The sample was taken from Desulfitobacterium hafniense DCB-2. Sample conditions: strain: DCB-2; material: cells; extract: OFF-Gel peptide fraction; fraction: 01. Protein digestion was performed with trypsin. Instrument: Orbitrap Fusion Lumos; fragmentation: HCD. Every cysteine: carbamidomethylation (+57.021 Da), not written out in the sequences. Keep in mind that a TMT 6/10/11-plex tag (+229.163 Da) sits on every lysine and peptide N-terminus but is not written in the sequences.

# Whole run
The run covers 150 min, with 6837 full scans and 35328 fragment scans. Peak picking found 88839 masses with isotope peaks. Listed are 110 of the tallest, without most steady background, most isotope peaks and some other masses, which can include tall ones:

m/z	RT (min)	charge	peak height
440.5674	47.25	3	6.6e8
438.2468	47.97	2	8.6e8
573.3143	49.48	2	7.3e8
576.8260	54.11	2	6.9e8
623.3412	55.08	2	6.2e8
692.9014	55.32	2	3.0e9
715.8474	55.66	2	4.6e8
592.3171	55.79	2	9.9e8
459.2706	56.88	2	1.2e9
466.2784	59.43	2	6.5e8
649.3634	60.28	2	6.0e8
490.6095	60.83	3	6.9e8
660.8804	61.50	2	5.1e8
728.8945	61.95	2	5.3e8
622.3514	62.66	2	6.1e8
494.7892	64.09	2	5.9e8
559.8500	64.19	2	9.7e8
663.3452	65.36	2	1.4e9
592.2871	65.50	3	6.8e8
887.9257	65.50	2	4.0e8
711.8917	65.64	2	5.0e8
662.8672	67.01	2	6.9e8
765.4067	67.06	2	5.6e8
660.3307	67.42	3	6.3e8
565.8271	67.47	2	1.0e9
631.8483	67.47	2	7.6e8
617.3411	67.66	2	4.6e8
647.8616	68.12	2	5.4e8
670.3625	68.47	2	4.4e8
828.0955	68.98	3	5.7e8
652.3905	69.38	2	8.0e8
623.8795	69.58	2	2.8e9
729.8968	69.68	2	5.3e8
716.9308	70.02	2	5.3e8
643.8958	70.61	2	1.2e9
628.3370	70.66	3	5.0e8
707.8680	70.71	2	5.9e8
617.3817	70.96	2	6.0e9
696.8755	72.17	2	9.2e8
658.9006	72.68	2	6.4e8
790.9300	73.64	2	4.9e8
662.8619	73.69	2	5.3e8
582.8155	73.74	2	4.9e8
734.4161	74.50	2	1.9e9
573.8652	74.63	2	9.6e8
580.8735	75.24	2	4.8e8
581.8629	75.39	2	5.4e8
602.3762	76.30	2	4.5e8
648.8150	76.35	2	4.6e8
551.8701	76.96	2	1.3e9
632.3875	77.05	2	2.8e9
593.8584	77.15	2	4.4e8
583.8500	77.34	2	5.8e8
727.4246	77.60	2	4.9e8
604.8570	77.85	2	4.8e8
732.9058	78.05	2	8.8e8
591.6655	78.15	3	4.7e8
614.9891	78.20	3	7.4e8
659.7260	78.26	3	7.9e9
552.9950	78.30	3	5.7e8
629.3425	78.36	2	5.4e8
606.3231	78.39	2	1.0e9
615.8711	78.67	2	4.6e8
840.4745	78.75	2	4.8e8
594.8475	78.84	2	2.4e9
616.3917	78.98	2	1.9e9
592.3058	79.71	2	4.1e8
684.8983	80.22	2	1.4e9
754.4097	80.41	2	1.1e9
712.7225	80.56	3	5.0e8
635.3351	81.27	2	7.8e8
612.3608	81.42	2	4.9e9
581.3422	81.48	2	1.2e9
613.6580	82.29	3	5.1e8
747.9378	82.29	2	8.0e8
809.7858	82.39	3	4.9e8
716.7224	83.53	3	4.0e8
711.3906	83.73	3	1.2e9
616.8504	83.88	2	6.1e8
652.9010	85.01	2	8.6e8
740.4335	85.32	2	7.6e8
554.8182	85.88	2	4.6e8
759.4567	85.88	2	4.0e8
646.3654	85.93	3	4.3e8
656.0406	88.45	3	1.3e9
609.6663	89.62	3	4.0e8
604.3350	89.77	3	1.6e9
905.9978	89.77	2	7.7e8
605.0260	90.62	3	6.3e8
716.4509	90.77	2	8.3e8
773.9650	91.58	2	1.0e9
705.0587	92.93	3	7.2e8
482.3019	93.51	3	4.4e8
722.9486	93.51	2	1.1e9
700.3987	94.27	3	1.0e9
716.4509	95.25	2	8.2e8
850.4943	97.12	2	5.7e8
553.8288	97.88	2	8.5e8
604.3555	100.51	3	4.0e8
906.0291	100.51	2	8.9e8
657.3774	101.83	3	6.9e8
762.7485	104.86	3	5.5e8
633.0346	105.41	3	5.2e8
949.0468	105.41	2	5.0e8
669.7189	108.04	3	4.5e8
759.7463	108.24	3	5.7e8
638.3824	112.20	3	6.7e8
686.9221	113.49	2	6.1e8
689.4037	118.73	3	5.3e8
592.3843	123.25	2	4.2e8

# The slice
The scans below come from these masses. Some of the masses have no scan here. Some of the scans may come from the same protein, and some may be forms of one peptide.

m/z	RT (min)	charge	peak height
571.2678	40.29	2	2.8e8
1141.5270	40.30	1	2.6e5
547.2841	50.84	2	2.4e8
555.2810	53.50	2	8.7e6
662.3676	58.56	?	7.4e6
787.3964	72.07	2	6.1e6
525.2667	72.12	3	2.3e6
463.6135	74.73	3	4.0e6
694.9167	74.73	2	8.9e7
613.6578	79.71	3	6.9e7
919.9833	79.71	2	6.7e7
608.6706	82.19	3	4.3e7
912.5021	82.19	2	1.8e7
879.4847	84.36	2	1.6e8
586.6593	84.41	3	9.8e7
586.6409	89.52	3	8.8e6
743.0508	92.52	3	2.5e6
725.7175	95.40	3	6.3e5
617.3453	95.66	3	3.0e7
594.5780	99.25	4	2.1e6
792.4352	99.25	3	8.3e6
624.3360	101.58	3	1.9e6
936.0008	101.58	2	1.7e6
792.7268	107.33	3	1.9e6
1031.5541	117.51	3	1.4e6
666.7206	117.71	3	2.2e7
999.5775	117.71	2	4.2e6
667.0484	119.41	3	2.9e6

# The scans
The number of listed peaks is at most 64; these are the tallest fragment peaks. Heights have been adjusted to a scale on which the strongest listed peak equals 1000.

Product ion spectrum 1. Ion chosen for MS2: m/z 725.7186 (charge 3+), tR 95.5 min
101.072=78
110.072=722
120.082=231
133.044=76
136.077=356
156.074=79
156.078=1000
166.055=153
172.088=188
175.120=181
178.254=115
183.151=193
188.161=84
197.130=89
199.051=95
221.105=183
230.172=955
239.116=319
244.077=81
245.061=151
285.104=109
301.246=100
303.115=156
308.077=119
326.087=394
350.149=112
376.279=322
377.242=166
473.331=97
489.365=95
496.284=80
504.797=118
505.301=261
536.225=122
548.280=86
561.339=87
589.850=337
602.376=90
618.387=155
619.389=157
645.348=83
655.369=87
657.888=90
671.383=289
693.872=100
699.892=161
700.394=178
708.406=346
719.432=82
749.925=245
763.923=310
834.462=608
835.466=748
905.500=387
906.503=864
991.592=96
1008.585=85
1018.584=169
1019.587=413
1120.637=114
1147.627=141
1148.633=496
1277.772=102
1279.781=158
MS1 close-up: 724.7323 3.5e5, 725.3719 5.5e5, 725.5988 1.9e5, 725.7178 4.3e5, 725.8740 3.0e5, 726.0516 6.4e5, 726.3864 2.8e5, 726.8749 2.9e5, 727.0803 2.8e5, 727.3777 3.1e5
Fragment annotation: 166.055 = y1 +M[Oxidation], 326.087 = y2 +C, 536.225 = y4 +PI, 1008.585 = b4, 504.797 = b4(2+), 561.339 = b5(2+) +L, 589.850 = b6(2+) +G, 671.383 = b7(2+) +Y, 699.892 = b8(2+) +G, 763.923 = b9(2+) +Q, 308.077 = y2-H2O, 496.284 = b4-NH3(2+), 101.072 = imm. Q, 133.044 = imm. C(cam), 136.077 = imm. Y, 230.172 = intact tag, 700.394 = b8(2+) M+1
Top candidate: KYEELGYGQLPICM[Oxidation] [0.99]

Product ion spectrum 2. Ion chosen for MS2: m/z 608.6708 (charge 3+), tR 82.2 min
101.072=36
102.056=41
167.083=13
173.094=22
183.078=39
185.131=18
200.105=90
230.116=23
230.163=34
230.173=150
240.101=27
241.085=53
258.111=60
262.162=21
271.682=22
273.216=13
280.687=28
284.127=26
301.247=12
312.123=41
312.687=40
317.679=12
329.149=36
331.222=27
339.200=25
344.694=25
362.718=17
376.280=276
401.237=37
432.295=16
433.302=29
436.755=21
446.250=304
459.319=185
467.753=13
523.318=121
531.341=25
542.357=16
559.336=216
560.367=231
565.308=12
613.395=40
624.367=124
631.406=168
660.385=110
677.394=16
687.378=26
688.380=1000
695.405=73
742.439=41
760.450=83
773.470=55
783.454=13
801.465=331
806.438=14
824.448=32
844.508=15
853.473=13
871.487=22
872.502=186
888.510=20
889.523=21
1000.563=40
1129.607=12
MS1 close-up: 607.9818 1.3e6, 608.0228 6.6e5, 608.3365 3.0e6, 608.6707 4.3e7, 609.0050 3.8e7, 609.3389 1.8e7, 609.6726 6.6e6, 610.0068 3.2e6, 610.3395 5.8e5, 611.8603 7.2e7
Fragment annotation: 376.280 = y1 +K, 523.318 = y2 +M[Oxidation], 262.162 = y2(2+), 624.367 = y3 +T, 312.687 = y3(2+), 695.405 = y4 +A, 824.448 = y5 +E, 331.222 = b1 +T, 446.250 = b2 +D, 559.336 = b3 +I, 688.380 = b4 +E, 801.465 = b5 +I, 872.502 = b6 +A, 1000.563 = b7 +Q, 1129.607 = b8 +E, 459.319 = y2-CH4SO, 230.163 = y2-CH4SO(2+), 560.367 = y3-CH4SO, 280.687 = y3-CH4SO(2+), 631.406 = y4-CH4SO, 677.394 = y4-H2O, 339.200 = y4-H2O(2+), 760.450 = y5-CH4SO, 806.438 = y5-H2O, 888.510 = y6-CH4SO, 467.753 = y6-H2O(2+), 783.454 = b5-H2O, 531.341 = a3, 660.385 = a4, 773.470 = a5, 844.508 = a6, 173.094 = internal AT, 185.131 = internal IA, 200.105 = internal AQ, 230.116 = internal QE-CO, 240.101 = internal QE-H2O, 258.111 = internal QE, 329.149 = internal AQE, 101.072 = imm. Q, 102.056 = imm. E, 230.173 = intact tag
Top candidate: TDIEIAQEATM[Oxidation]K [0.99]

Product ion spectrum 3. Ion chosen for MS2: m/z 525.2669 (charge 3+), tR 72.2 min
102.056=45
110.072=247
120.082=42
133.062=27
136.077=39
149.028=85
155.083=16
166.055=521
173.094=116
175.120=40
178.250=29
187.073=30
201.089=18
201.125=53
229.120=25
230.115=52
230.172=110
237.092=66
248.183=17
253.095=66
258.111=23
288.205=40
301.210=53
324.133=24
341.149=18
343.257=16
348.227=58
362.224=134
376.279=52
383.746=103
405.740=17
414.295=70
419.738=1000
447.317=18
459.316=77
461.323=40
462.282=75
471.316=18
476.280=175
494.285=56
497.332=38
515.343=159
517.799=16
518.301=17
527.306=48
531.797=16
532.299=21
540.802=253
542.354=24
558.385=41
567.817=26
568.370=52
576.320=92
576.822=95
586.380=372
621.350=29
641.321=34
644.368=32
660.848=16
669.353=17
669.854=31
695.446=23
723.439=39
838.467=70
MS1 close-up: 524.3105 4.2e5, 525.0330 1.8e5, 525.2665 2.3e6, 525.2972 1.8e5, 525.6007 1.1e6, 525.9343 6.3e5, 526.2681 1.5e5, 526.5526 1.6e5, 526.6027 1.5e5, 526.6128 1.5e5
Fragment annotation: 166.055 = y1 +M[Oxidation], 237.092 = y2 +A, 301.210 = b1 +A, 414.295 = b2 +I, 515.343 = b3 +T, 586.380 = b4 +A, 723.439 = b5 +H, 362.224 = b5(2+), 838.467 = b6 +D, 419.738 = b6(2+), 476.280 = b7(2+) +L, 540.802 = b8(2+) +E, 576.320 = b9(2+) +A, 669.353 = b11(2+) +EG, 173.094 = y2-CH4SO, 230.115 = y3-CH4SO, 497.332 = b3-H2O, 568.370 = b4-H2O, 531.797 = b8-H2O(2+), 558.385 = a4, 695.446 = a5, 187.073 = internal EG, 201.089 = internal EA, 201.125 = internal DL-CO, 229.120 = internal DL, 253.095 = internal HD, 258.111 = internal AEG, 324.133 = internal AHD, 102.056 = imm. E, 110.072 = imm. H, 230.172 = intact tag, 576.822 = b9(2+) M+1
Top candidate: AITAHDLEAEGAM[Oxidation] [0.99]

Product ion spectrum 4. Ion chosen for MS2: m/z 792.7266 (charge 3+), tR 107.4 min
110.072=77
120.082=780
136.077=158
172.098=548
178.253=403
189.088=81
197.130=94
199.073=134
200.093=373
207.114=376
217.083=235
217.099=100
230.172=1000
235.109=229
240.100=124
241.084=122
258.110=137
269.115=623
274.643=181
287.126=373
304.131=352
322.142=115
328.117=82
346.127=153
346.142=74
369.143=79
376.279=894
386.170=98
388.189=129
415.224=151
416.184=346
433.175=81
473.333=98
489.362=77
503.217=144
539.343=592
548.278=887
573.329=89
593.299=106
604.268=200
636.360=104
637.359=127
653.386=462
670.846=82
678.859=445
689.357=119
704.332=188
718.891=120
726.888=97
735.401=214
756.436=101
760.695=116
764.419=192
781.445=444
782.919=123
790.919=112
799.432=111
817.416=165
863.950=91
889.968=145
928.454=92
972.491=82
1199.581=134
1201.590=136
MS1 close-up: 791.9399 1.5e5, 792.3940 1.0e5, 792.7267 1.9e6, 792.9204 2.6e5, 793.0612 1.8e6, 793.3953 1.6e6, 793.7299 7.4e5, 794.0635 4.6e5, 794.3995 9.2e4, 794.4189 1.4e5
Fragment annotation: no ion series assigned
Top candidate: no confident match

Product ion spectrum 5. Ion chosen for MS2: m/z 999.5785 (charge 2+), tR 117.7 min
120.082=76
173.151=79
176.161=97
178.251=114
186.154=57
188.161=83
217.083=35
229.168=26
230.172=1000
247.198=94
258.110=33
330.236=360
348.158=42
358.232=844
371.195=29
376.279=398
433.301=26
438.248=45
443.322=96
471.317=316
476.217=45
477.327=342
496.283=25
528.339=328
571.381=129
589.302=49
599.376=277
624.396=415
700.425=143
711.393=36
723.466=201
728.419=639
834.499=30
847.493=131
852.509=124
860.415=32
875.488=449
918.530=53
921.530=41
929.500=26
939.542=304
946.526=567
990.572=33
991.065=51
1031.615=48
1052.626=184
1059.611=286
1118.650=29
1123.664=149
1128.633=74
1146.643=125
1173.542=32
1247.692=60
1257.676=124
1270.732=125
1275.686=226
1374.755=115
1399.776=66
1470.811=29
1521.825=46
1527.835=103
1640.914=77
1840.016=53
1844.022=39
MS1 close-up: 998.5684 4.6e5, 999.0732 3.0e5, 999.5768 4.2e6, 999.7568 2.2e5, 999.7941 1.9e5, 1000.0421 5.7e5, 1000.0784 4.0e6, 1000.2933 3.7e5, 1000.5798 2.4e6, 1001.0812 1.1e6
Fragment annotation: 376.279 = y1 +K, 477.327 = y2 +T, 624.396 = y3 +F, 723.466 = y4 +V, 852.509 = y5 +E, 939.542 = y6 +S, 1052.626 = y7 +L, 1123.664 = y8 +A, 1270.732 = y9 +F, 1399.776 = y10 +E, 1470.811 = y11 +A, 1527.835 = y12 +G, 1640.914 = y13 +L, 358.232 = b1 +Q, 471.317 = b2 +L, 528.339 = b3 +G, 599.376 = b4 +A, 728.419 = b5 +E, 875.488 = b6 +F, 946.526 = b7 +A, 1059.611 = b8 +L, 1146.643 = b9 +S, 1275.686 = b10 +E, 1374.755 = b11 +V, 1521.825 = b12 +F, 834.499 = y5-H2O, 921.530 = y6-H2O, 711.393 = b5-NH3, 929.500 = b7-NH3, 1128.633 = b9-H2O, 1257.676 = b10-H2O, 330.236 = a1, 443.322 = a2, 571.381 = a4, 700.425 = a5, 847.493 = a6, 918.530 = a7, 1031.615 = a8, 1118.650 = a9, 1247.692 = a10, 990.572 = precursor-H2O(2+), 991.065 = precursor-NH3(2+), 217.083 = internal SE, 258.110 = internal GAE, 348.158 = internal AEF, 371.195 = internal LGAE, 120.082 = imm. F, 230.172 = intact tag
Top candidate: QLGAEFALSEVFTK [0.99]

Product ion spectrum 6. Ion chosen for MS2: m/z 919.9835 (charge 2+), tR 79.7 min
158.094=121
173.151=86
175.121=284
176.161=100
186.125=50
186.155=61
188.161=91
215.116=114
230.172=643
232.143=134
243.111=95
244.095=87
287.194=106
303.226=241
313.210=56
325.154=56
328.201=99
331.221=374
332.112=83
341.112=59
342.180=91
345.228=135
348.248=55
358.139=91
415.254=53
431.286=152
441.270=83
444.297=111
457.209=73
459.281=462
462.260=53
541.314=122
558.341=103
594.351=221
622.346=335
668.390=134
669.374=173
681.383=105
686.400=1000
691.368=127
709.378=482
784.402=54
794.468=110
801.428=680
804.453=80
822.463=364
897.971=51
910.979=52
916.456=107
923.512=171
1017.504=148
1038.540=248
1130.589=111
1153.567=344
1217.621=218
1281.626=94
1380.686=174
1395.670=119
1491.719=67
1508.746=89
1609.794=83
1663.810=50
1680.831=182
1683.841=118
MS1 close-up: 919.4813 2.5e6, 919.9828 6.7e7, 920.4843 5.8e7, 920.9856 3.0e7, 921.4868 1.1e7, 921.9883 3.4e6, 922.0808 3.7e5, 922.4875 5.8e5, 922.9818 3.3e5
Fragment annotation: 175.121 = y1 +R, 232.143 = y2 +G, 345.228 = y3 +L, 444.297 = y4 +V, 558.341 = y5 +N, 686.400 = y6 +Q, 801.428 = y7 +D, 916.456 = y8 +D, 1017.504 = y9 +T, 1130.589 = y10 +L, 1217.621 = y11 +S, 1380.686 = y12 +Y, 1508.746 = y13 +Q, 331.221 = b1 +T, 459.281 = b2 +Q, 622.346 = b3 +Y, 709.378 = b4 +S, 822.463 = b5 +L, 923.512 = b6 +T, 1038.540 = b7 +D, 1153.567 = b8 +D, 1281.626 = b9 +Q, 1395.670 = b10 +N, 158.094 = y1-NH3, 215.116 = y2-NH3, 328.201 = y3-NH3, 541.314 = y5-NH3, 669.374 = y6-NH3, 784.402 = y7-NH3, 1491.719 = y13-NH3, 441.270 = b2-H2O, 691.368 = b4-H2O, 804.453 = b5-H2O, 303.226 = a1, 431.286 = a2, 594.351 = a3, 681.383 = a4, 794.468 = a5, 910.979 = precursor-H2O(2+), 243.111 = internal QN, 244.095 = internal DQ, 332.112 = internal TDD, 342.180 = internal QNV, 358.139 = internal DQN, 457.209 = internal DQNV, 230.172 = intact tag
Top candidate: TQYSLTDDQNVLGR [0.99]

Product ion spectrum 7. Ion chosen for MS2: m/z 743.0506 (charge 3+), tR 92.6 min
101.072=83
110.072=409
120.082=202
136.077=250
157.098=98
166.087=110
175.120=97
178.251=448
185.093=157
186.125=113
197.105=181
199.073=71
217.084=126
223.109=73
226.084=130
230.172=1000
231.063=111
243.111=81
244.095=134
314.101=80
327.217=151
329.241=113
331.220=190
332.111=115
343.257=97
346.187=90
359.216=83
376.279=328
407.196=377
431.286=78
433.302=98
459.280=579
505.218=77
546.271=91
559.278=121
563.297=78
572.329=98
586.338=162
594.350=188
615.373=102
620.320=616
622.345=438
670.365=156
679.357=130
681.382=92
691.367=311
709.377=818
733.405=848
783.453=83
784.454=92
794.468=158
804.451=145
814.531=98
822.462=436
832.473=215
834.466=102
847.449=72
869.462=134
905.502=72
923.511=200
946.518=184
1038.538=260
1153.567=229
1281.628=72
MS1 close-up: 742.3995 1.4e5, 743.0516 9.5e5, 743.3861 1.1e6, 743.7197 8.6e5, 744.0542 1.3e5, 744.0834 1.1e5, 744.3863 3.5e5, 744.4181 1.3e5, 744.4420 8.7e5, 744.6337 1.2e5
Relative to scan 6, this peptide measures about 388.18 Da heavier. The peaks in common include scan 6's b2, b3, b4, b5, b6, b7, b8 and b9. Moved by the same mass: scan 6's y1 to 563.297 (y5 here), y2 to 620.320 (y6 here), y3 to 733.405 (y7 here), y4 to 832.473 (y8 here), y5 to 946.518 (y9 here).
Fragment annotation: 166.087 = y1 +F, 223.109 = y2 +G, 407.196 = y4 +PS, 563.297 = y5 +R, 620.320 = y6 +G, 733.405 = y7 +L, 832.473 = y8 +V, 946.518 = y9 +N, 331.220 = b1 +T, 459.280 = b2 +Q, 622.345 = b3 +Y, 709.377 = b4 +S, 822.462 = b5 +L, 923.511 = b6 +T, 1038.538 = b7 +D, 1153.567 = b8 +D, 1281.628 = b9 +Q, 546.271 = y5-NH3, 691.367 = b4-H2O, 804.451 = b5-H2O, 905.502 = b6-H2O, 431.286 = a2, 594.350 = a3, 681.382 = a4, 794.468 = a5, 157.098 = internal PS-CO, 185.093 = internal PS, 199.073 = internal TD-H2O, 217.084 = internal TD, 231.063 = internal DD, 243.111 = internal QN, 244.095 = internal DQ, 314.101 = internal TDD-H2O, 327.217 = internal LGR, 332.111 = internal TDD, 101.072 = imm. Q, 120.082 = imm. F, 136.077 = imm. Y, 230.172 = intact tag
Top candidate: TQYSLTDDQNVLGRPSGF [0.99]

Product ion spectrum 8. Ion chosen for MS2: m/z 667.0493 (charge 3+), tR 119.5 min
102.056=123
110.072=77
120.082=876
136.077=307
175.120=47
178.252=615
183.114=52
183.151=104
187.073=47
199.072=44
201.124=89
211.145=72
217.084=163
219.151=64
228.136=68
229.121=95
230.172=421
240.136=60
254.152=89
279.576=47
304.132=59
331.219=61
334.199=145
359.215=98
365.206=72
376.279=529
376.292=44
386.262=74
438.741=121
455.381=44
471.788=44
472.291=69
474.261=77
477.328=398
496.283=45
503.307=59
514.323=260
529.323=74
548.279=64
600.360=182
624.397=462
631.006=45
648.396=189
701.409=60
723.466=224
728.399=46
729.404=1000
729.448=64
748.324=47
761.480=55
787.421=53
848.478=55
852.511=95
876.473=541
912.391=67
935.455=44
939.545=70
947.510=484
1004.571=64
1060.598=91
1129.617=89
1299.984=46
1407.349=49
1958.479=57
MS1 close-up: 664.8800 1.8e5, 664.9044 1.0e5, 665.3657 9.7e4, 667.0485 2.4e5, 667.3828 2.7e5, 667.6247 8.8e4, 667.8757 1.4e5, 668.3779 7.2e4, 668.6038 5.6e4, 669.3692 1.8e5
Relative to scan 5, this peptide measures about 0.98 Da heavier. The peaks in common include that scan's y1, y2, y3, y4, y5 and y6. Moved by the same mass: that scan's b1 to 359.215, b3 to 529.323, b4 to 600.360, b5 to 729.404, b6 to 876.473.
Fragment annotation: 376.279 = y1 +K, 477.328 = y2 +T, 624.397 = y3 +F, 723.466 = y4 +V, 852.511 = y5 +E, 939.545 = y6 +S, 359.215 = b1 +Q[Deamidated], 529.323 = b3 +LG, 600.360 = b4 +A, 729.404 = b5 +E, 876.473 = b6 +F, 947.510 = b7 +A, 1060.598 = b8 +L, 1129.617 = b9-H2O, 331.219 = a1, 701.409 = a5, 848.478 = a6, 183.114 = internal LS-H2O, 199.072 = internal SE-H2O, 201.124 = internal LS, 217.084 = internal SE, 229.121 = internal EV, 102.056 = imm. E, 120.082 = imm. F, 230.172 = intact tag
Top candidate: Q[Deamidated]LGAEFALSEVFTK [0.99]

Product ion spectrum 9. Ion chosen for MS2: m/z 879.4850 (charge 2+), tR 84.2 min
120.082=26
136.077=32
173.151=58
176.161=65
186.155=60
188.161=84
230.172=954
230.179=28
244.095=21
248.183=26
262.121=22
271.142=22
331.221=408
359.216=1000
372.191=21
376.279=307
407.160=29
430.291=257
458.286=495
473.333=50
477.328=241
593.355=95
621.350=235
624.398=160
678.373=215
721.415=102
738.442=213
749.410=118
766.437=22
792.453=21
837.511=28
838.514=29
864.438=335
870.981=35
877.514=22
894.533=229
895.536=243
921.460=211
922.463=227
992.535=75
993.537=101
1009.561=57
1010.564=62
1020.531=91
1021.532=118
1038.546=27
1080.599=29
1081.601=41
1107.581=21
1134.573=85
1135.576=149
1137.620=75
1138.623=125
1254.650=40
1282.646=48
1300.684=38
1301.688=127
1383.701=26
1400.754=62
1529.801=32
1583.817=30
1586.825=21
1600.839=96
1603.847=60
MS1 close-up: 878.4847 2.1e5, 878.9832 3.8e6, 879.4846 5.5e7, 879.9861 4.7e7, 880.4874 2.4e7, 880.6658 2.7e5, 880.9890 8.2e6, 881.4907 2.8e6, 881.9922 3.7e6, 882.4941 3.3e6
Fragment annotation: 376.279 = y1 +K, 477.328 = y2 +T, 624.398 = y3 +F, 738.442 = y4 +N, 837.511 = y5 +V, 894.533 = y6 +G, 1009.561 = y7 +D, 1080.599 = y8 +A, 1137.620 = y9 +G, 1300.684 = y10 +Y, 359.216 = b1 +E, 458.286 = b2 +V, 621.350 = b3 +Y, 678.373 = b4 +G, 749.410 = b5 +A, 864.438 = b6 +D, 921.460 = b7 +G, 1020.531 = b8 +V, 1134.573 = b9 +N, 721.415 = y4-NH3, 877.514 = y6-NH3, 992.535 = y7-NH3, 331.221 = a1, 430.291 = a2, 593.355 = a3, 244.095 = internal GAD, 262.121 = internal NF, 271.142 = internal GVN, 407.160 = internal YGAD, 120.082 = imm. F, 136.077 = imm. Y, 230.172 = intact tag, 838.514 = y5 M+1, 895.536 = y6 M+1, 922.463 = b7 M+1, 1010.564 = y7 M+1
Top candidate: EVYGADGVNFTK [0.99]

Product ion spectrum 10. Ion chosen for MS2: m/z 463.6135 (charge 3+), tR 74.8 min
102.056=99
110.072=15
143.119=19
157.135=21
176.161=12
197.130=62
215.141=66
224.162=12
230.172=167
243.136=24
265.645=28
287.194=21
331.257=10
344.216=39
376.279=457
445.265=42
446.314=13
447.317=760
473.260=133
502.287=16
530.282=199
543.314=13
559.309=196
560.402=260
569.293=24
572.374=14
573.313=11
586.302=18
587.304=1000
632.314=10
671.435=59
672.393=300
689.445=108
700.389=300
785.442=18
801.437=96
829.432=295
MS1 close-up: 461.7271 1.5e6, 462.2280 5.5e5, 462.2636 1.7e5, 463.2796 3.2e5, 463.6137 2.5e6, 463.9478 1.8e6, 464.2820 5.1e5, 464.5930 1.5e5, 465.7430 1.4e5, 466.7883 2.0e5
Fragment annotation: 376.279 = y1 +K, 447.317 = y2 +A, 224.162 = y2(2+), 560.402 = y3 +L, 689.445 = y4 +E, 287.194 = b1 +G, 344.216 = b2 +G, 473.260 = b3 +E, 530.282 = b4 +G, 587.304 = b5 +G, 700.389 = b6 +I, 829.432 = b7 +E, 671.435 = y4-H2O, 543.314 = y9-NH3(2+), 569.293 = b5-H2O, 445.265 = a3, 502.287 = a4, 559.309 = a5, 672.393 = a6, 801.437 = a7, 215.141 = internal IE-CO, 243.136 = internal IE, 102.056 = imm. E, 230.172 = intact tag
Top candidate: GGEGGIELAK [0.99]

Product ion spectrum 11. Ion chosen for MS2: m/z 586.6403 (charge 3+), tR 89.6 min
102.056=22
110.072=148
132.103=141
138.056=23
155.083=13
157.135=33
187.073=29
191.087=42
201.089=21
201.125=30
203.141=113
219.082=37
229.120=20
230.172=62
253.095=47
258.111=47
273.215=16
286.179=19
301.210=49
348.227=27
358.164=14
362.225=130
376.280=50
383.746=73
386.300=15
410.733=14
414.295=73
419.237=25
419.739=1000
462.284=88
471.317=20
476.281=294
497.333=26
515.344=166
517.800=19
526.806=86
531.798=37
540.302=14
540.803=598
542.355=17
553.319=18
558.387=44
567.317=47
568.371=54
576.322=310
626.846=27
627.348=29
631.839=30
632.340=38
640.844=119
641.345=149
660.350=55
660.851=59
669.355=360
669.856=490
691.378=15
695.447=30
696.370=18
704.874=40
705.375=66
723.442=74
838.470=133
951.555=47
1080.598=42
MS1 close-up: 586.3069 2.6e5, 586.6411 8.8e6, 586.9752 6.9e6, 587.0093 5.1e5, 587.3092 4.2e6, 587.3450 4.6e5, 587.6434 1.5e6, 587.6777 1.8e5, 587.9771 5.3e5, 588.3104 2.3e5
Relative to scan 3, this peptide measures about 184.12 Da heavier. Shared peaks include that scan's b5, b5(2+), b6, b6(2+), b7(2+), b8(2+), b9(2+) and b11(2+).
Fragment annotation: 132.103 = y1 +L, 203.141 = y2 +A, 301.210 = b1 +A, 414.295 = b2 +I, 515.344 = b3 +T, 723.442 = b5 +AH, 362.225 = b5(2+), 838.470 = b6 +D, 419.739 = b6(2+), 951.555 = b7 +L, 476.281 = b7(2+), 1080.598 = b8 +E, 540.803 = b8(2+), 576.322 = b9(2+) +A, 640.844 = b10(2+) +E, 669.355 = b11(2+) +G, 704.874 = b12(2+) +A, 286.179 = y3-CH4SO, 497.333 = b3-H2O, 568.371 = b4-H2O, 410.733 = b6-H2O(2+), 531.798 = b8-H2O(2+), 567.317 = b9-H2O(2+), 631.839 = b10-H2O(2+), 660.350 = b11-H2O(2+), 273.215 = a1, 386.300 = a2, 695.447 = a5, 187.073 = internal EG, 191.087 = internal AM[Oxidation]-CO, 201.089 = internal EA, 201.125 = internal DL-CO, 219.082 = internal AM[Oxidation], 229.120 = internal DL, 253.095 = internal HD, 258.111 = internal AEG, 358.164 = internal DLE, 102.056 = imm. E, 110.072 = imm. H, 230.172 = intact tag, 632.340 = b10-H2O(2+) M+1, 641.345 = b10(2+) M+1, 660.851 = b11-H2O(2+) M+1, 669.856 = b11(2+) M+1, 705.375 = b12(2+) M+1
Top candidate: AITAHDLEAEGAM[Oxidation]AL [0.99]

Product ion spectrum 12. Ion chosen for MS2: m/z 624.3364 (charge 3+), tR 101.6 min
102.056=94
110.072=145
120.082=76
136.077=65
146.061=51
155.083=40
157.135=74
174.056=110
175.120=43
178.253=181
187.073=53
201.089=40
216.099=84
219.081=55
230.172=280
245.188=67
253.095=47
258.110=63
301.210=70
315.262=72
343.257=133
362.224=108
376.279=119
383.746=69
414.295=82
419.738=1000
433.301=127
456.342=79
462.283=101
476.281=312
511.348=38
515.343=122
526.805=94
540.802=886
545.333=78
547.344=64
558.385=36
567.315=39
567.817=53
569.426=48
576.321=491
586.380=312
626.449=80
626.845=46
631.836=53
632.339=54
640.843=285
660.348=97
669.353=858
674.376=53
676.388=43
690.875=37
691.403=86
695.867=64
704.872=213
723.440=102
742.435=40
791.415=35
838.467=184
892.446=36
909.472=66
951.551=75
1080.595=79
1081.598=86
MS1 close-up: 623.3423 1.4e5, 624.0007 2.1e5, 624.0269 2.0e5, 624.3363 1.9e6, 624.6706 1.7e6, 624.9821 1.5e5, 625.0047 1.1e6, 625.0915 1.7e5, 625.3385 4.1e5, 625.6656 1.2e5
Compared with scan 11, this peptide measures about 113.09 Da heavier. The peaks in common include scan 11's b7, b7(2+), b8, b8(2+), b9(2+), b10(2+), b11(2+) and b12(2+). Shifted by that mass: that scan's y1 to 245.188 (y2 here).
Fragment annotation: 245.188 = y2 +LL, 301.210 = b1 +A, 414.295 = b2 +I, 515.343 = b3 +T, 586.380 = b4 +A, 723.440 = b5 +H, 362.224 = b5(2+), 838.467 = b6 +D, 419.738 = b6(2+), 951.551 = b7 +L, 476.281 = b7(2+), 1080.595 = b8 +E, 540.802 = b8(2+), 576.321 = b9(2+) +A, 640.843 = b10(2+) +E, 669.353 = b11(2+) +G, 704.872 = b12(2+) +A, 567.315 = b9-H2O(2+), 631.836 = b10-H2O(2+), 660.348 = b11-H2O(2+), 695.867 = b12-H2O(2+), 558.385 = a4, 187.073 = internal EG, 201.089 = internal EA, 219.081 = internal AM[Oxidation], 253.095 = internal HD, 258.110 = internal AEG, 102.056 = imm. E, 110.072 = imm. H, 230.172 = intact tag, 567.817 = b9-H2O(2+) M+1, 632.339 = b10-H2O(2+) M+1, 1081.598 = b8 M+1
Top candidate: AITAHDLEAEGAM[Oxidation]ALL [0.99]

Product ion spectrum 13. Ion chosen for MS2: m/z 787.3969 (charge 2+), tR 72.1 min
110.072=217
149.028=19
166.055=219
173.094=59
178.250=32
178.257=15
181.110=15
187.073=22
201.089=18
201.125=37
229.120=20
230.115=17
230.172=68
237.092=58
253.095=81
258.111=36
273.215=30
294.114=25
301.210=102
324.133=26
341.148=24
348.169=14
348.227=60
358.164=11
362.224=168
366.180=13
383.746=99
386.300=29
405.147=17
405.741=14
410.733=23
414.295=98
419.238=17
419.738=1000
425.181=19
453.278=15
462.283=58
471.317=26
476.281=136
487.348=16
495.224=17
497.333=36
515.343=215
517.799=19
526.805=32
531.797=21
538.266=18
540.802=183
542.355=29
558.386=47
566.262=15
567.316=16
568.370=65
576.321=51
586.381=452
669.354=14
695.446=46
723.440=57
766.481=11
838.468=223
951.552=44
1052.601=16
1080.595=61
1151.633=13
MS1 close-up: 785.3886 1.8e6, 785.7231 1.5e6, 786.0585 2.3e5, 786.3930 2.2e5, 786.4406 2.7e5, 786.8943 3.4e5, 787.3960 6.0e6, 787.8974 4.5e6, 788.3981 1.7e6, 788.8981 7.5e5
The same neutral mass as scan 3, at another charge and at about the same time. Shared peaks include that scan's b6, b6(2+), b7(2+), b8(2+), b9(2+), b11(2+), y1 and y2.
Fragment annotation: 166.055 = y1 +M[Oxidation], 237.092 = y2 +A, 294.114 = y3 +G, 301.210 = b1 +A, 414.295 = b2 +I, 515.343 = b3 +T, 586.381 = b4 +A, 723.440 = b5 +H, 838.468 = b6 +D, 419.738 = b6(2+), 951.552 = b7 +L, 476.281 = b7(2+), 1080.595 = b8 +E, 540.802 = b8(2+), 1151.633 = b9 +A, 576.321 = b9(2+), 669.354 = b11(2+) +EG, 173.094 = y2-CH4SO, 230.115 = y3-CH4SO, 405.147 = y4-H2O, 497.333 = b3-H2O, 568.370 = b4-H2O, 410.733 = b6-H2O(2+), 531.797 = b8-H2O(2+), 567.316 = b9-H2O(2+), 273.215 = a1, 386.300 = a2, 487.348 = a3, 558.386 = a4, 695.446 = a5, 1052.601 = a8, 187.073 = internal EG, 201.089 = internal EA, 201.125 = internal DL-CO, 229.120 = internal DL, 253.095 = internal HD, 258.111 = internal AEG, 324.133 = internal AHD, 358.164 = internal DLE, 366.180 = internal HDL, 425.181 = internal TAHD, 495.224 = internal HDLE, 110.072 = imm. H, 230.172 = intact tag
Top candidate: AITAHDLEAEGAM[Oxidation] [0.99]

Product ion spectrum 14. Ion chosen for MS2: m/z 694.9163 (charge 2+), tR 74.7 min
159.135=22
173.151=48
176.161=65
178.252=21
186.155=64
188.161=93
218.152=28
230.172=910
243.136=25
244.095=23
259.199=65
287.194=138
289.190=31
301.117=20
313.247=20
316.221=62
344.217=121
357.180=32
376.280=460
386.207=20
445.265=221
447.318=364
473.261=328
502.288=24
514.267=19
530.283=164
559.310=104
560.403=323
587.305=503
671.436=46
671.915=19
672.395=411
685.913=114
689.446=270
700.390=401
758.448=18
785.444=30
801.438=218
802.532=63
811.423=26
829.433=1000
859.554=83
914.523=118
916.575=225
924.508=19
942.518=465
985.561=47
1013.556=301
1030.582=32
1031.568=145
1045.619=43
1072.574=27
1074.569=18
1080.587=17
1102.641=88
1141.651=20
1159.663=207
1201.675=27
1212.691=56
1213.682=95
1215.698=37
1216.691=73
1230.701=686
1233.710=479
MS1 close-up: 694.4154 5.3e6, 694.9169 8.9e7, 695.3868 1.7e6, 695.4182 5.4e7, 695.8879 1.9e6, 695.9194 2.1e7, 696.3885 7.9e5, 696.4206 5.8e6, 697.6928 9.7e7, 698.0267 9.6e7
The same neutral mass as scan 10, in a different charge state and at about the same time. Recurring here: scan 10's b4, b5, b6, b7, y1, y2, y3 and y4.
Fragment annotation: 376.280 = y1 +K, 447.318 = y2 +A, 560.403 = y3 +L, 689.446 = y4 +E, 802.532 = y5 +I, 859.554 = y6 +G, 916.575 = y7 +G, 1045.619 = y8 +E, 1102.641 = y9 +G, 287.194 = b1 +G, 344.217 = b2 +G, 473.261 = b3 +E, 530.283 = b4 +G, 587.305 = b5 +G, 700.390 = b6 +I, 829.433 = b7 +E, 942.518 = b8 +L, 1013.556 = b9 +A, 671.436 = y4-H2O, 811.423 = b7-H2O, 924.508 = b8-H2O, 259.199 = a1, 316.221 = a2, 445.265 = a3, 502.288 = a4, 559.310 = a5, 672.395 = a6, 801.438 = a7, 914.523 = a8, 985.561 = a9, 685.913 = precursor-H2O(2+), 243.136 = internal IE, 244.095 = internal GEG, 301.117 = internal GEGG, 357.180 = internal EGGI, 230.172 = intact tag
Top candidate: GGEGGIELAK [0.99]

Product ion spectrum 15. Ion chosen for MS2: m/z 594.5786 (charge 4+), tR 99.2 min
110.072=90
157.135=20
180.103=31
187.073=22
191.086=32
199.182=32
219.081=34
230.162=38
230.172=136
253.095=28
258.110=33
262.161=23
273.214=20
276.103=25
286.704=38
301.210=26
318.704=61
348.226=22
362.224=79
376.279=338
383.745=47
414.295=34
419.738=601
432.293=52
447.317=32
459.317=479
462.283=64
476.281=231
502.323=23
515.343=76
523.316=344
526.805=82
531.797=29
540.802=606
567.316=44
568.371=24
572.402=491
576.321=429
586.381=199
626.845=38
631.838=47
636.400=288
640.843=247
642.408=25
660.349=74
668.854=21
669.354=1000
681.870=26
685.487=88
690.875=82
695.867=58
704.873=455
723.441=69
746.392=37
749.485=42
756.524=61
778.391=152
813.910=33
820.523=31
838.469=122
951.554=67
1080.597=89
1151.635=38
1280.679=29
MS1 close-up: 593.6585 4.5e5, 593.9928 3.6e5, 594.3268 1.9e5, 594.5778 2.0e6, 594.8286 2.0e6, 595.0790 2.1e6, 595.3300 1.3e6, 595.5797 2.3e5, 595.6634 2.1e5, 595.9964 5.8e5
Compared with scan 12, this peptide measures about 504.30 Da heavier. Recurring here: scan 12's b7, b7(2+), b8, b8(2+), b9(2+), b10(2+), b11(2+) and b12(2+). Moved by the same mass: that scan's y2 to 749.485 (y4 here).
Fragment annotation: 376.279 = y1 +K, 523.316 = y2 +M[Oxidation], 262.161 = y2(2+), 636.400 = y3 +L, 318.704 = y3(2+), 749.485 = y4 +L, 820.523 = y5 +A, 301.210 = b1 +A, 414.295 = b2 +I, 515.343 = b3 +T, 586.381 = b4 +A, 723.441 = b5 +H, 362.224 = b5(2+), 838.469 = b6 +D, 419.738 = b6(2+), 951.554 = b7 +L, 476.281 = b7(2+), 1080.597 = b8 +E, 540.802 = b8(2+), 1151.635 = b9 +A, 576.321 = b9(2+), 1280.679 = b10 +E, 640.843 = b10(2+), 669.354 = b11(2+) +G, 704.873 = b12(2+) +A, 778.391 = b13(2+) +M[Oxidation], 813.910 = b14(2+) +A, 459.317 = y2-CH4SO, 230.162 = y2-CH4SO(2+), 572.402 = y3-CH4SO, 286.704 = y3-CH4SO(2+), 685.487 = y4-CH4SO, 756.524 = y5-CH4SO, 568.371 = b4-H2O, 531.797 = b8-H2O(2+), 567.316 = b9-H2O(2+), 631.838 = b10-H2O(2+), 660.349 = b11-H2O(2+), 695.867 = b12-H2O(2+), 273.214 = a1, 187.073 = internal EG, 191.086 = internal AM[Oxidation]-CO, 219.081 = internal AM[Oxidation], 253.095 = internal HD, 258.110 = internal AEG, 276.103 = internal GAM[Oxidation], 110.072 = imm. H, 230.172 = intact tag
Top candidate: AITAHDLEAEGAM[Oxidation]ALLM[Oxidation]K [0.99]

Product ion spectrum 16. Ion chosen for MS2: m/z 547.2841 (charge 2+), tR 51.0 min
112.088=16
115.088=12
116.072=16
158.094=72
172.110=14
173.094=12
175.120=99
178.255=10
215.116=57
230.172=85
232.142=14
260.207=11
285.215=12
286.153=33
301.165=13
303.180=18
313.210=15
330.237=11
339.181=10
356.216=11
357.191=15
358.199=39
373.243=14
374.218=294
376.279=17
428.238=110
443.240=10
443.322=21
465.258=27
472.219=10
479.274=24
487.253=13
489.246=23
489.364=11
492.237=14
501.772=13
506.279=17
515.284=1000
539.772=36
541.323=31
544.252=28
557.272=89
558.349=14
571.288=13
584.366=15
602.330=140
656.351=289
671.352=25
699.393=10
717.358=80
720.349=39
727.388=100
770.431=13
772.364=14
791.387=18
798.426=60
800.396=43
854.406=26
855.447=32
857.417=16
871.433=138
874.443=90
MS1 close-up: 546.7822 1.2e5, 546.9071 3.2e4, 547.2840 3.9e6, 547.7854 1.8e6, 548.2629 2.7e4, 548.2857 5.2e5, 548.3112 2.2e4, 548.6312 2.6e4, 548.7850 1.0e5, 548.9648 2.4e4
Fragment annotation: 175.120 = y1 +R, 232.142 = y2 +G, 303.180 = y3 +A, 374.218 = y4 +A, 489.246 = y5 +D, 602.330 = y6 +I, 717.358 = y7 +D, 492.237 = b2 +M[Oxidation]D, 720.349 = b4 +ID, 791.387 = b5 +A, 158.094 = y1-NH3, 215.116 = y2-NH3, 286.153 = y3-NH3, 357.191 = y4-NH3, 472.219 = y5-NH3, 428.238 = b2-CH4SO, 541.323 = b3-CH4SO, 656.351 = b4-CH4SO, 727.388 = b5-CH4SO, 798.426 = b6-CH4SO, 855.447 = b7-CH4SO, 515.284 = precursor-CH4SO(2+), 112.088 = imm. R-NH3, 230.172 = intact tag
Top candidate: M[Oxidation]DIDAAGR [0.99]

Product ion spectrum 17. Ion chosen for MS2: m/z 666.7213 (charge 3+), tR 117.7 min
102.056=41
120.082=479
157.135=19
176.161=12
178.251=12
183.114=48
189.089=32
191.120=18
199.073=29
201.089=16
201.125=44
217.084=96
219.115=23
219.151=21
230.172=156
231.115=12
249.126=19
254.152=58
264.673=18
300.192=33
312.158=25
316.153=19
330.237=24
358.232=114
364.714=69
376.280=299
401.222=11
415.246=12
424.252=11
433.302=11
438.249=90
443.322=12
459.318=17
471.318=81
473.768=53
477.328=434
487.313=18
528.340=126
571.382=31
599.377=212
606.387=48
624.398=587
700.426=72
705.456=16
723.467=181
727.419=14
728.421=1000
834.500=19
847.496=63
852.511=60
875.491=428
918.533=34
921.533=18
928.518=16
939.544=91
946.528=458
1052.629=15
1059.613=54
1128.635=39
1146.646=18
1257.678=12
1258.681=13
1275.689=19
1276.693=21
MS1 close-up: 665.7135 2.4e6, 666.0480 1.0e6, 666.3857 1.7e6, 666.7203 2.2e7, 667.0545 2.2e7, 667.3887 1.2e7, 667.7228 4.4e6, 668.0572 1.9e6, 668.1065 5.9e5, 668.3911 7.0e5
The same neutral mass as scan 5, at another charge and at about the same time. Recurring here: scan 5's b10, y1, y2, y3, y4, y5, y6 and y7.
Fragment annotation: 376.280 = y1 +K, 477.328 = y2 +T, 624.398 = y3 +F, 723.467 = y4 +V, 852.511 = y5 +E, 939.544 = y6 +S, 1052.629 = y7 +L, 358.232 = b1 +Q, 471.318 = b2 +L, 528.340 = b3 +G, 599.377 = b4 +A, 728.421 = b5 +E, 875.491 = b6 +F, 946.528 = b7 +A, 1059.613 = b8 +L, 1146.646 = b9 +S, 1275.689 = b10 +E, 459.318 = y2-H2O, 606.387 = y3-H2O, 705.456 = y4-H2O, 834.500 = y5-H2O, 921.533 = y6-H2O, 928.518 = b7-H2O, 1128.635 = b9-H2O, 1257.678 = b10-H2O, 330.237 = a1, 443.322 = a2, 571.382 = a4, 700.426 = a5, 847.496 = a6, 918.533 = a7, 183.114 = internal LS-H2O, 189.089 = internal SE-CO, 191.120 = internal FA-CO, 199.073 = internal SE-H2O, 201.089 = internal AE, 201.125 = internal LS, 217.084 = internal SE, 219.115 = internal FA, 231.115 = internal FT-H2O, 249.126 = internal FT, 316.153 = internal SEV, 102.056 = imm. E, 120.082 = imm. F, 230.172 = intact tag, 1258.681 = b10-H2O M+1, 1276.693 = b10 M+1
Top candidate: QLGAEFALSEVFTK [0.99]

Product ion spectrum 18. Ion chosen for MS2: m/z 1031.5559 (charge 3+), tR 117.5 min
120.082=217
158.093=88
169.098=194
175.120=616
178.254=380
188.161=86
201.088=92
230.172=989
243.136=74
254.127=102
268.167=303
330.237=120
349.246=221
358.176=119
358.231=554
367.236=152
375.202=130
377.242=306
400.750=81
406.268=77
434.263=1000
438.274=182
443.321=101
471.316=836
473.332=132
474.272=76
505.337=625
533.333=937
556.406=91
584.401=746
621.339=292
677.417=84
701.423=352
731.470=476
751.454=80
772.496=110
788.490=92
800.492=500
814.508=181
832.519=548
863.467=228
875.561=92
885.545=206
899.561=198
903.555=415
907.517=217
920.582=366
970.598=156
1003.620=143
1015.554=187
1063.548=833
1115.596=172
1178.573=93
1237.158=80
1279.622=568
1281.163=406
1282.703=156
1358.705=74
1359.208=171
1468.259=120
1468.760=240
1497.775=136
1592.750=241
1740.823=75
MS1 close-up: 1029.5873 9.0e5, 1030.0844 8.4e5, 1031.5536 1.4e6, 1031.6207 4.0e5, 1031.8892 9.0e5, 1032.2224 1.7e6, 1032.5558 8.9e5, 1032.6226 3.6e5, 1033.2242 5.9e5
Fragment annotation: 175.120 = y1 +R, 375.202 = y3 +AE, 474.272 = y4 +V, 621.339 = y5 +F, 863.467 = y7 +LE, 1063.548 = y9 +AE, 1178.573 = y10 +D, 1279.622 = y11 +T, 1592.750 = y14 +PTD, 1358.705 = y25(2+), 377.242 = b1 +F, 434.263 = b2 +G, 533.333 = b3 +V, 701.423 = b5 +PA, 800.492 = b6 +V, 899.561 = b7 +V, 970.598 = b8 +A, 677.417 = b11(2+) +INR, 907.517 = b15(2+), 1015.554 = b17(2+) +TD, 1115.596 = b19(2+) +AE, 158.093 = y1-NH3, 358.176 = y3-NH3, 349.246 = a1, 406.268 = a2, 505.337 = a3, 772.496 = a6, 169.098 = internal PA, 201.088 = internal AE, 243.136 = internal EL, 268.167 = internal VPA, 367.236 = internal VPAV, 438.274 = internal PAVVA, 120.082 = imm. F, 230.172 = intact tag, 1359.208 = y25(2+) M+1
Top candidate: FGVPAVVAINRFPTDTDAELEFVAER [0.99]

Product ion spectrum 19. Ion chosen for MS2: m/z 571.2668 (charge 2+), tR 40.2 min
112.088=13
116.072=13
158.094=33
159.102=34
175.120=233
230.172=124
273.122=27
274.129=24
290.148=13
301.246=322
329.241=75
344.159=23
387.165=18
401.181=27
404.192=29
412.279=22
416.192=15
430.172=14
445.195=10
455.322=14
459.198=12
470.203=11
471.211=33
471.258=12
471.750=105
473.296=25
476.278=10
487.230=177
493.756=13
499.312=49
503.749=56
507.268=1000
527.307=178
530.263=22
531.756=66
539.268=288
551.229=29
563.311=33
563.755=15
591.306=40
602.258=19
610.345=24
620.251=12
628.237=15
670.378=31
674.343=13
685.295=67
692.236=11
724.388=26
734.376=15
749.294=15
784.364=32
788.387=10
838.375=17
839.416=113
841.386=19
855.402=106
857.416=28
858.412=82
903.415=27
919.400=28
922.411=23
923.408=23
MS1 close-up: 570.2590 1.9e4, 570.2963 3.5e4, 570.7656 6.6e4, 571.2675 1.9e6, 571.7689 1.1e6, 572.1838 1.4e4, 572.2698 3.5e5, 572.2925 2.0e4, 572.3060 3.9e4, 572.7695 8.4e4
Fragment annotation: 175.120 = y1 +R, 290.148 = y2 +D, 404.192 = y3 +N, 551.229 = y4 +M[Oxidation], 329.241 = b1 +V, 476.278 = b2 +M[Oxidation], 591.306 = b3 +D, 158.094 = y1-NH3, 273.122 = y2-NH3, 387.165 = y3-NH3, 487.230 = y4-CH4SO, 602.258 = y5-CH4SO, 749.294 = y6-CH4SO, 412.279 = b2-CH4SO, 527.307 = b3-CH4SO, 674.343 = b4-CH4SO, 788.387 = b5-CH4SO, 903.415 = b6-CH4SO, 301.246 = a1, 563.311 = a3, 539.268 = precursor-CH4SO(2+), 112.088 = imm. R-NH3, 230.172 = intact tag
Top candidate: VM[Oxidation]DM[Oxidation]NDR [0.99]

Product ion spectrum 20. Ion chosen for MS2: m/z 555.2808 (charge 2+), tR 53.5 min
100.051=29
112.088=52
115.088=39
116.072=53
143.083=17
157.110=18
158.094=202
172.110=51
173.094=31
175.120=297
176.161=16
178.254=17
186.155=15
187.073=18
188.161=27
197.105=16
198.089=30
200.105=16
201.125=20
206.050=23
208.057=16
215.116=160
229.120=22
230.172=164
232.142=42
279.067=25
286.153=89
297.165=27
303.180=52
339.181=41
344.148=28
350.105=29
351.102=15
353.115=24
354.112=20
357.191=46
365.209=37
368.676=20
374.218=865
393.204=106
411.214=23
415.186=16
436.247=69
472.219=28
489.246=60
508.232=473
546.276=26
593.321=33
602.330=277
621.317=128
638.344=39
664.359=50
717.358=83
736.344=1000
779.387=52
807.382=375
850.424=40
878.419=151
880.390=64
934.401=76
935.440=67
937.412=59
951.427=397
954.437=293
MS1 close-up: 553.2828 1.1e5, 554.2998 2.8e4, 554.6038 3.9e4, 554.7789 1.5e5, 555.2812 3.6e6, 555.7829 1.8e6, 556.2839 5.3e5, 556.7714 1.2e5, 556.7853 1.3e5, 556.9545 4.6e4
Relative to scan 16, the neutral mass is about 15.99 Da heavier. The peaks in common include scan 16's y1, y2, y3, y4, y5, y6 and y7. Moved by the same mass: that scan's b2 to 508.232, b4 to 736.344, b5 to 807.382.
Fragment annotation: 175.120 = y1 +R, 232.142 = y2 +G, 303.180 = y3 +A, 374.218 = y4 +A, 489.246 = y5 +D, 602.330 = y6 +I, 717.358 = y7 +D, 393.204 = b1 +M[Dioxidation], 508.232 = b2 +D, 621.317 = b3 +I, 736.344 = b4 +D, 807.382 = b5 +A, 878.419 = b6 +A, 935.440 = b7 +G, 157.110 = y1-H2O, 158.094 = y1-NH3, 215.116 = y2-NH3, 286.153 = y3-NH3, 357.191 = y4-NH3, 472.219 = y5-NH3, 365.209 = a1, 593.321 = a3, 779.387 = a5, 850.424 = a6, 546.276 = precursor-H2O(2+), 115.088 = internal AA-CO, 143.083 = internal AA, 187.073 = internal DA, 200.105 = internal AAG, 201.125 = internal DI-CO, 229.120 = internal DI, 344.148 = internal DID, 415.186 = internal DIDA, 112.088 = imm. R-NH3, 230.172 = intact tag
Top candidate: M[Dioxidation]DIDAAGR [0.90]

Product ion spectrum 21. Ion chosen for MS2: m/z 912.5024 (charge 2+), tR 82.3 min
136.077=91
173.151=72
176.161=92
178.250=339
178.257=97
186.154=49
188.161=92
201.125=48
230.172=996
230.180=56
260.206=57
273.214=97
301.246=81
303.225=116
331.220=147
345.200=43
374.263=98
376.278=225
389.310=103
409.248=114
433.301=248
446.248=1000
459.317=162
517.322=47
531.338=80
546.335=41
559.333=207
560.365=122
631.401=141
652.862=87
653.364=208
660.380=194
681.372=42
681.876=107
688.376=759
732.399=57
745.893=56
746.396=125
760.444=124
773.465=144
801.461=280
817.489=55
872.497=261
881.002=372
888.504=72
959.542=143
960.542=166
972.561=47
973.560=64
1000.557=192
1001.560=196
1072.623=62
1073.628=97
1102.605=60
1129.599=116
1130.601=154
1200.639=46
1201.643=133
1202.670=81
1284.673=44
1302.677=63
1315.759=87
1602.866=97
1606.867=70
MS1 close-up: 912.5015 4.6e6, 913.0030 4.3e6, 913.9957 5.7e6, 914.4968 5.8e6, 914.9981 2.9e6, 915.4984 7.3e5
The same neutral mass as scan 2, at another charge and at about the same time. Recurring here: that scan's b2, b3, b4, b5, b6, b7, b8 and y1.
Fragment annotation: 376.278 = y1 +K, 331.220 = b1 +T, 446.248 = b2 +D, 559.333 = b3 +I, 688.376 = b4 +E, 801.461 = b5 +I, 872.497 = b6 +A, 1000.557 = b7 +Q, 1129.599 = b8 +E, 1200.639 = b9 +A, 459.317 = y2-CH4SO, 560.365 = y3-CH4SO, 631.401 = y4-CH4SO, 760.444 = y5-CH4SO, 888.504 = y6-CH4SO, 959.542 = y7-CH4SO, 1072.623 = y8-CH4SO, 681.372 = y10-NH3(2+), 303.225 = a1, 531.338 = a3, 660.380 = a4, 773.465 = a5, 972.561 = a7, 230.172 = intact tag, 960.542 = y7-CH4SO M+1, 1001.560 = b7 M+1, 1130.601 = b8 M+1
Top candidate: TDIEIAQEATM[Oxidation]K [0.99]

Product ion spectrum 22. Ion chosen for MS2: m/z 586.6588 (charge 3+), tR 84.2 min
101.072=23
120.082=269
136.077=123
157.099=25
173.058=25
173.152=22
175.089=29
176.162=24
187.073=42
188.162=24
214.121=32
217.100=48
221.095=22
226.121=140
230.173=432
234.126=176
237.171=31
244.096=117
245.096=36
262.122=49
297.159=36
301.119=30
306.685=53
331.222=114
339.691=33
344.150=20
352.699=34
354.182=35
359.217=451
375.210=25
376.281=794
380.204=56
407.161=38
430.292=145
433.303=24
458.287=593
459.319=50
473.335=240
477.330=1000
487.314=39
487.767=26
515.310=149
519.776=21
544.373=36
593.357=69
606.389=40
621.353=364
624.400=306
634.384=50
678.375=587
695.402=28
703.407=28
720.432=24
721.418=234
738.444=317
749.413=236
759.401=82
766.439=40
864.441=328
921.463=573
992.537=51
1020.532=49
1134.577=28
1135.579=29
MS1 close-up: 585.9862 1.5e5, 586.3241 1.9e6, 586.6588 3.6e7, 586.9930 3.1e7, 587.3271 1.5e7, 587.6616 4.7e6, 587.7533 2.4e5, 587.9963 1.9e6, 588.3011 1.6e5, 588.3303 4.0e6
Same neutral mass as scan 9, at another charge and at about the same time. Shared peaks include scan 9's b6, b7, b8, b9, y1, y2, y3 and y4.
Fragment annotation: 376.281 = y1 +K, 477.330 = y2 +T, 624.400 = y3 +F, 738.444 = y4 +N, 359.217 = b1 +E, 458.287 = b2 +V, 621.353 = b3 +Y, 678.375 = b4 +G, 749.413 = b5 +A, 864.441 = b6 +D, 921.463 = b7 +G, 1020.532 = b8 +V, 1134.577 = b9 +N, 459.319 = y2-H2O, 606.389 = y3-H2O, 720.432 = y4-H2O, 721.418 = y4-NH3, 992.537 = y7-NH3, 331.222 = a1, 430.292 = a2, 593.357 = a3, 157.099 = internal GV, 173.058 = internal DG, 187.073 = internal AD, 214.121 = internal VN, 221.095 = internal YG, 234.126 = internal NF-CO, 244.096 = internal GAD, 262.122 = internal NF, 301.119 = internal GADG, 407.161 = internal YGAD, 120.082 = imm. F, 136.077 = imm. Y, 230.173 = intact tag, 1135.579 = b9 M+1
Top candidate: EVYGADGVNFTK [0.99]

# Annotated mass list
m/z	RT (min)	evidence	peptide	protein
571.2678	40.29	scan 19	VM[Oxidation]DM[Oxidation]NDR	fhs1
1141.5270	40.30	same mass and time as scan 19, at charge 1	VM[Oxidation]DM[Oxidation]NDR	fhs1
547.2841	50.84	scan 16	M[Oxidation]DIDAAGR	fhs1
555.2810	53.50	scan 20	M[Dioxidation]DIDAAGR	fhs1
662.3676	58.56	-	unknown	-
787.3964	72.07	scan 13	AITAHDLEAEGAM[Oxidation]	fhs1
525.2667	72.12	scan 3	AITAHDLEAEGAM[Oxidation]	fhs1
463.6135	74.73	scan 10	GGEGGIELAK	fhs1
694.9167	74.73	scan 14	GGEGGIELAK	fhs1
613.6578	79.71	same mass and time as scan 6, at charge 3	TQYSLTDDQNVLGR	fhs1
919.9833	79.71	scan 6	TQYSLTDDQNVLGR	fhs1
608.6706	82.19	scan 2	TDIEIAQEATM[Oxidation]K	fhs1
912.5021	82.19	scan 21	TDIEIAQEATM[Oxidation]K	fhs1
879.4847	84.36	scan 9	EVYGADGVNFTK	fhs1
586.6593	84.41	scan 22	EVYGADGVNFTK	fhs1
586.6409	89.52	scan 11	AITAHDLEAEGAM[Oxidation]AL	fhs1
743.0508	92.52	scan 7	TQYSLTDDQNVLGRPSGF	fhs1
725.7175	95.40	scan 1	KYEELGYGQLPICM[Oxidation]	fhs1
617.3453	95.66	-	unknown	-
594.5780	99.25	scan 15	AITAHDLEAEGAM[Oxidation]ALLM[Oxidation]K	fhs1
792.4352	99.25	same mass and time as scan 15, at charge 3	AITAHDLEAEGAM[Oxidation]ALLM[Oxidation]K	fhs1
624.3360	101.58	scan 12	AITAHDLEAEGAM[Oxidation]ALL	fhs1
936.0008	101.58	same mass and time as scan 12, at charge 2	AITAHDLEAEGAM[Oxidation]ALL	fhs1
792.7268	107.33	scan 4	unknown	-
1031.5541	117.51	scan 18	FGVPAVVAINRFPTDTDAELEFVAER	fhs1
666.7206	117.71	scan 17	QLGAEFALSEVFTK	fhs1
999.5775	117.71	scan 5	QLGAEFALSEVFTK	fhs1
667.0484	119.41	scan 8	Q[Deamidated]LGAEFALSEVFTK	fhs1

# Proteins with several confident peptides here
- Scans 1, 2, 3, 5, 6, 7, 8, 9, 10, 11, 12, 13, 14, 15, 16, 17, 18, 19, 20, 21 and 22: 14 peptides of Formate--tetrahydrofolate ligase 1 (fhs1, Q251P8). These scans cover residues 3-14, 166-172, 232-249, 370-395, 398-421, 454-465, 473-486, 489-506 and 544-551 of its 556 residues.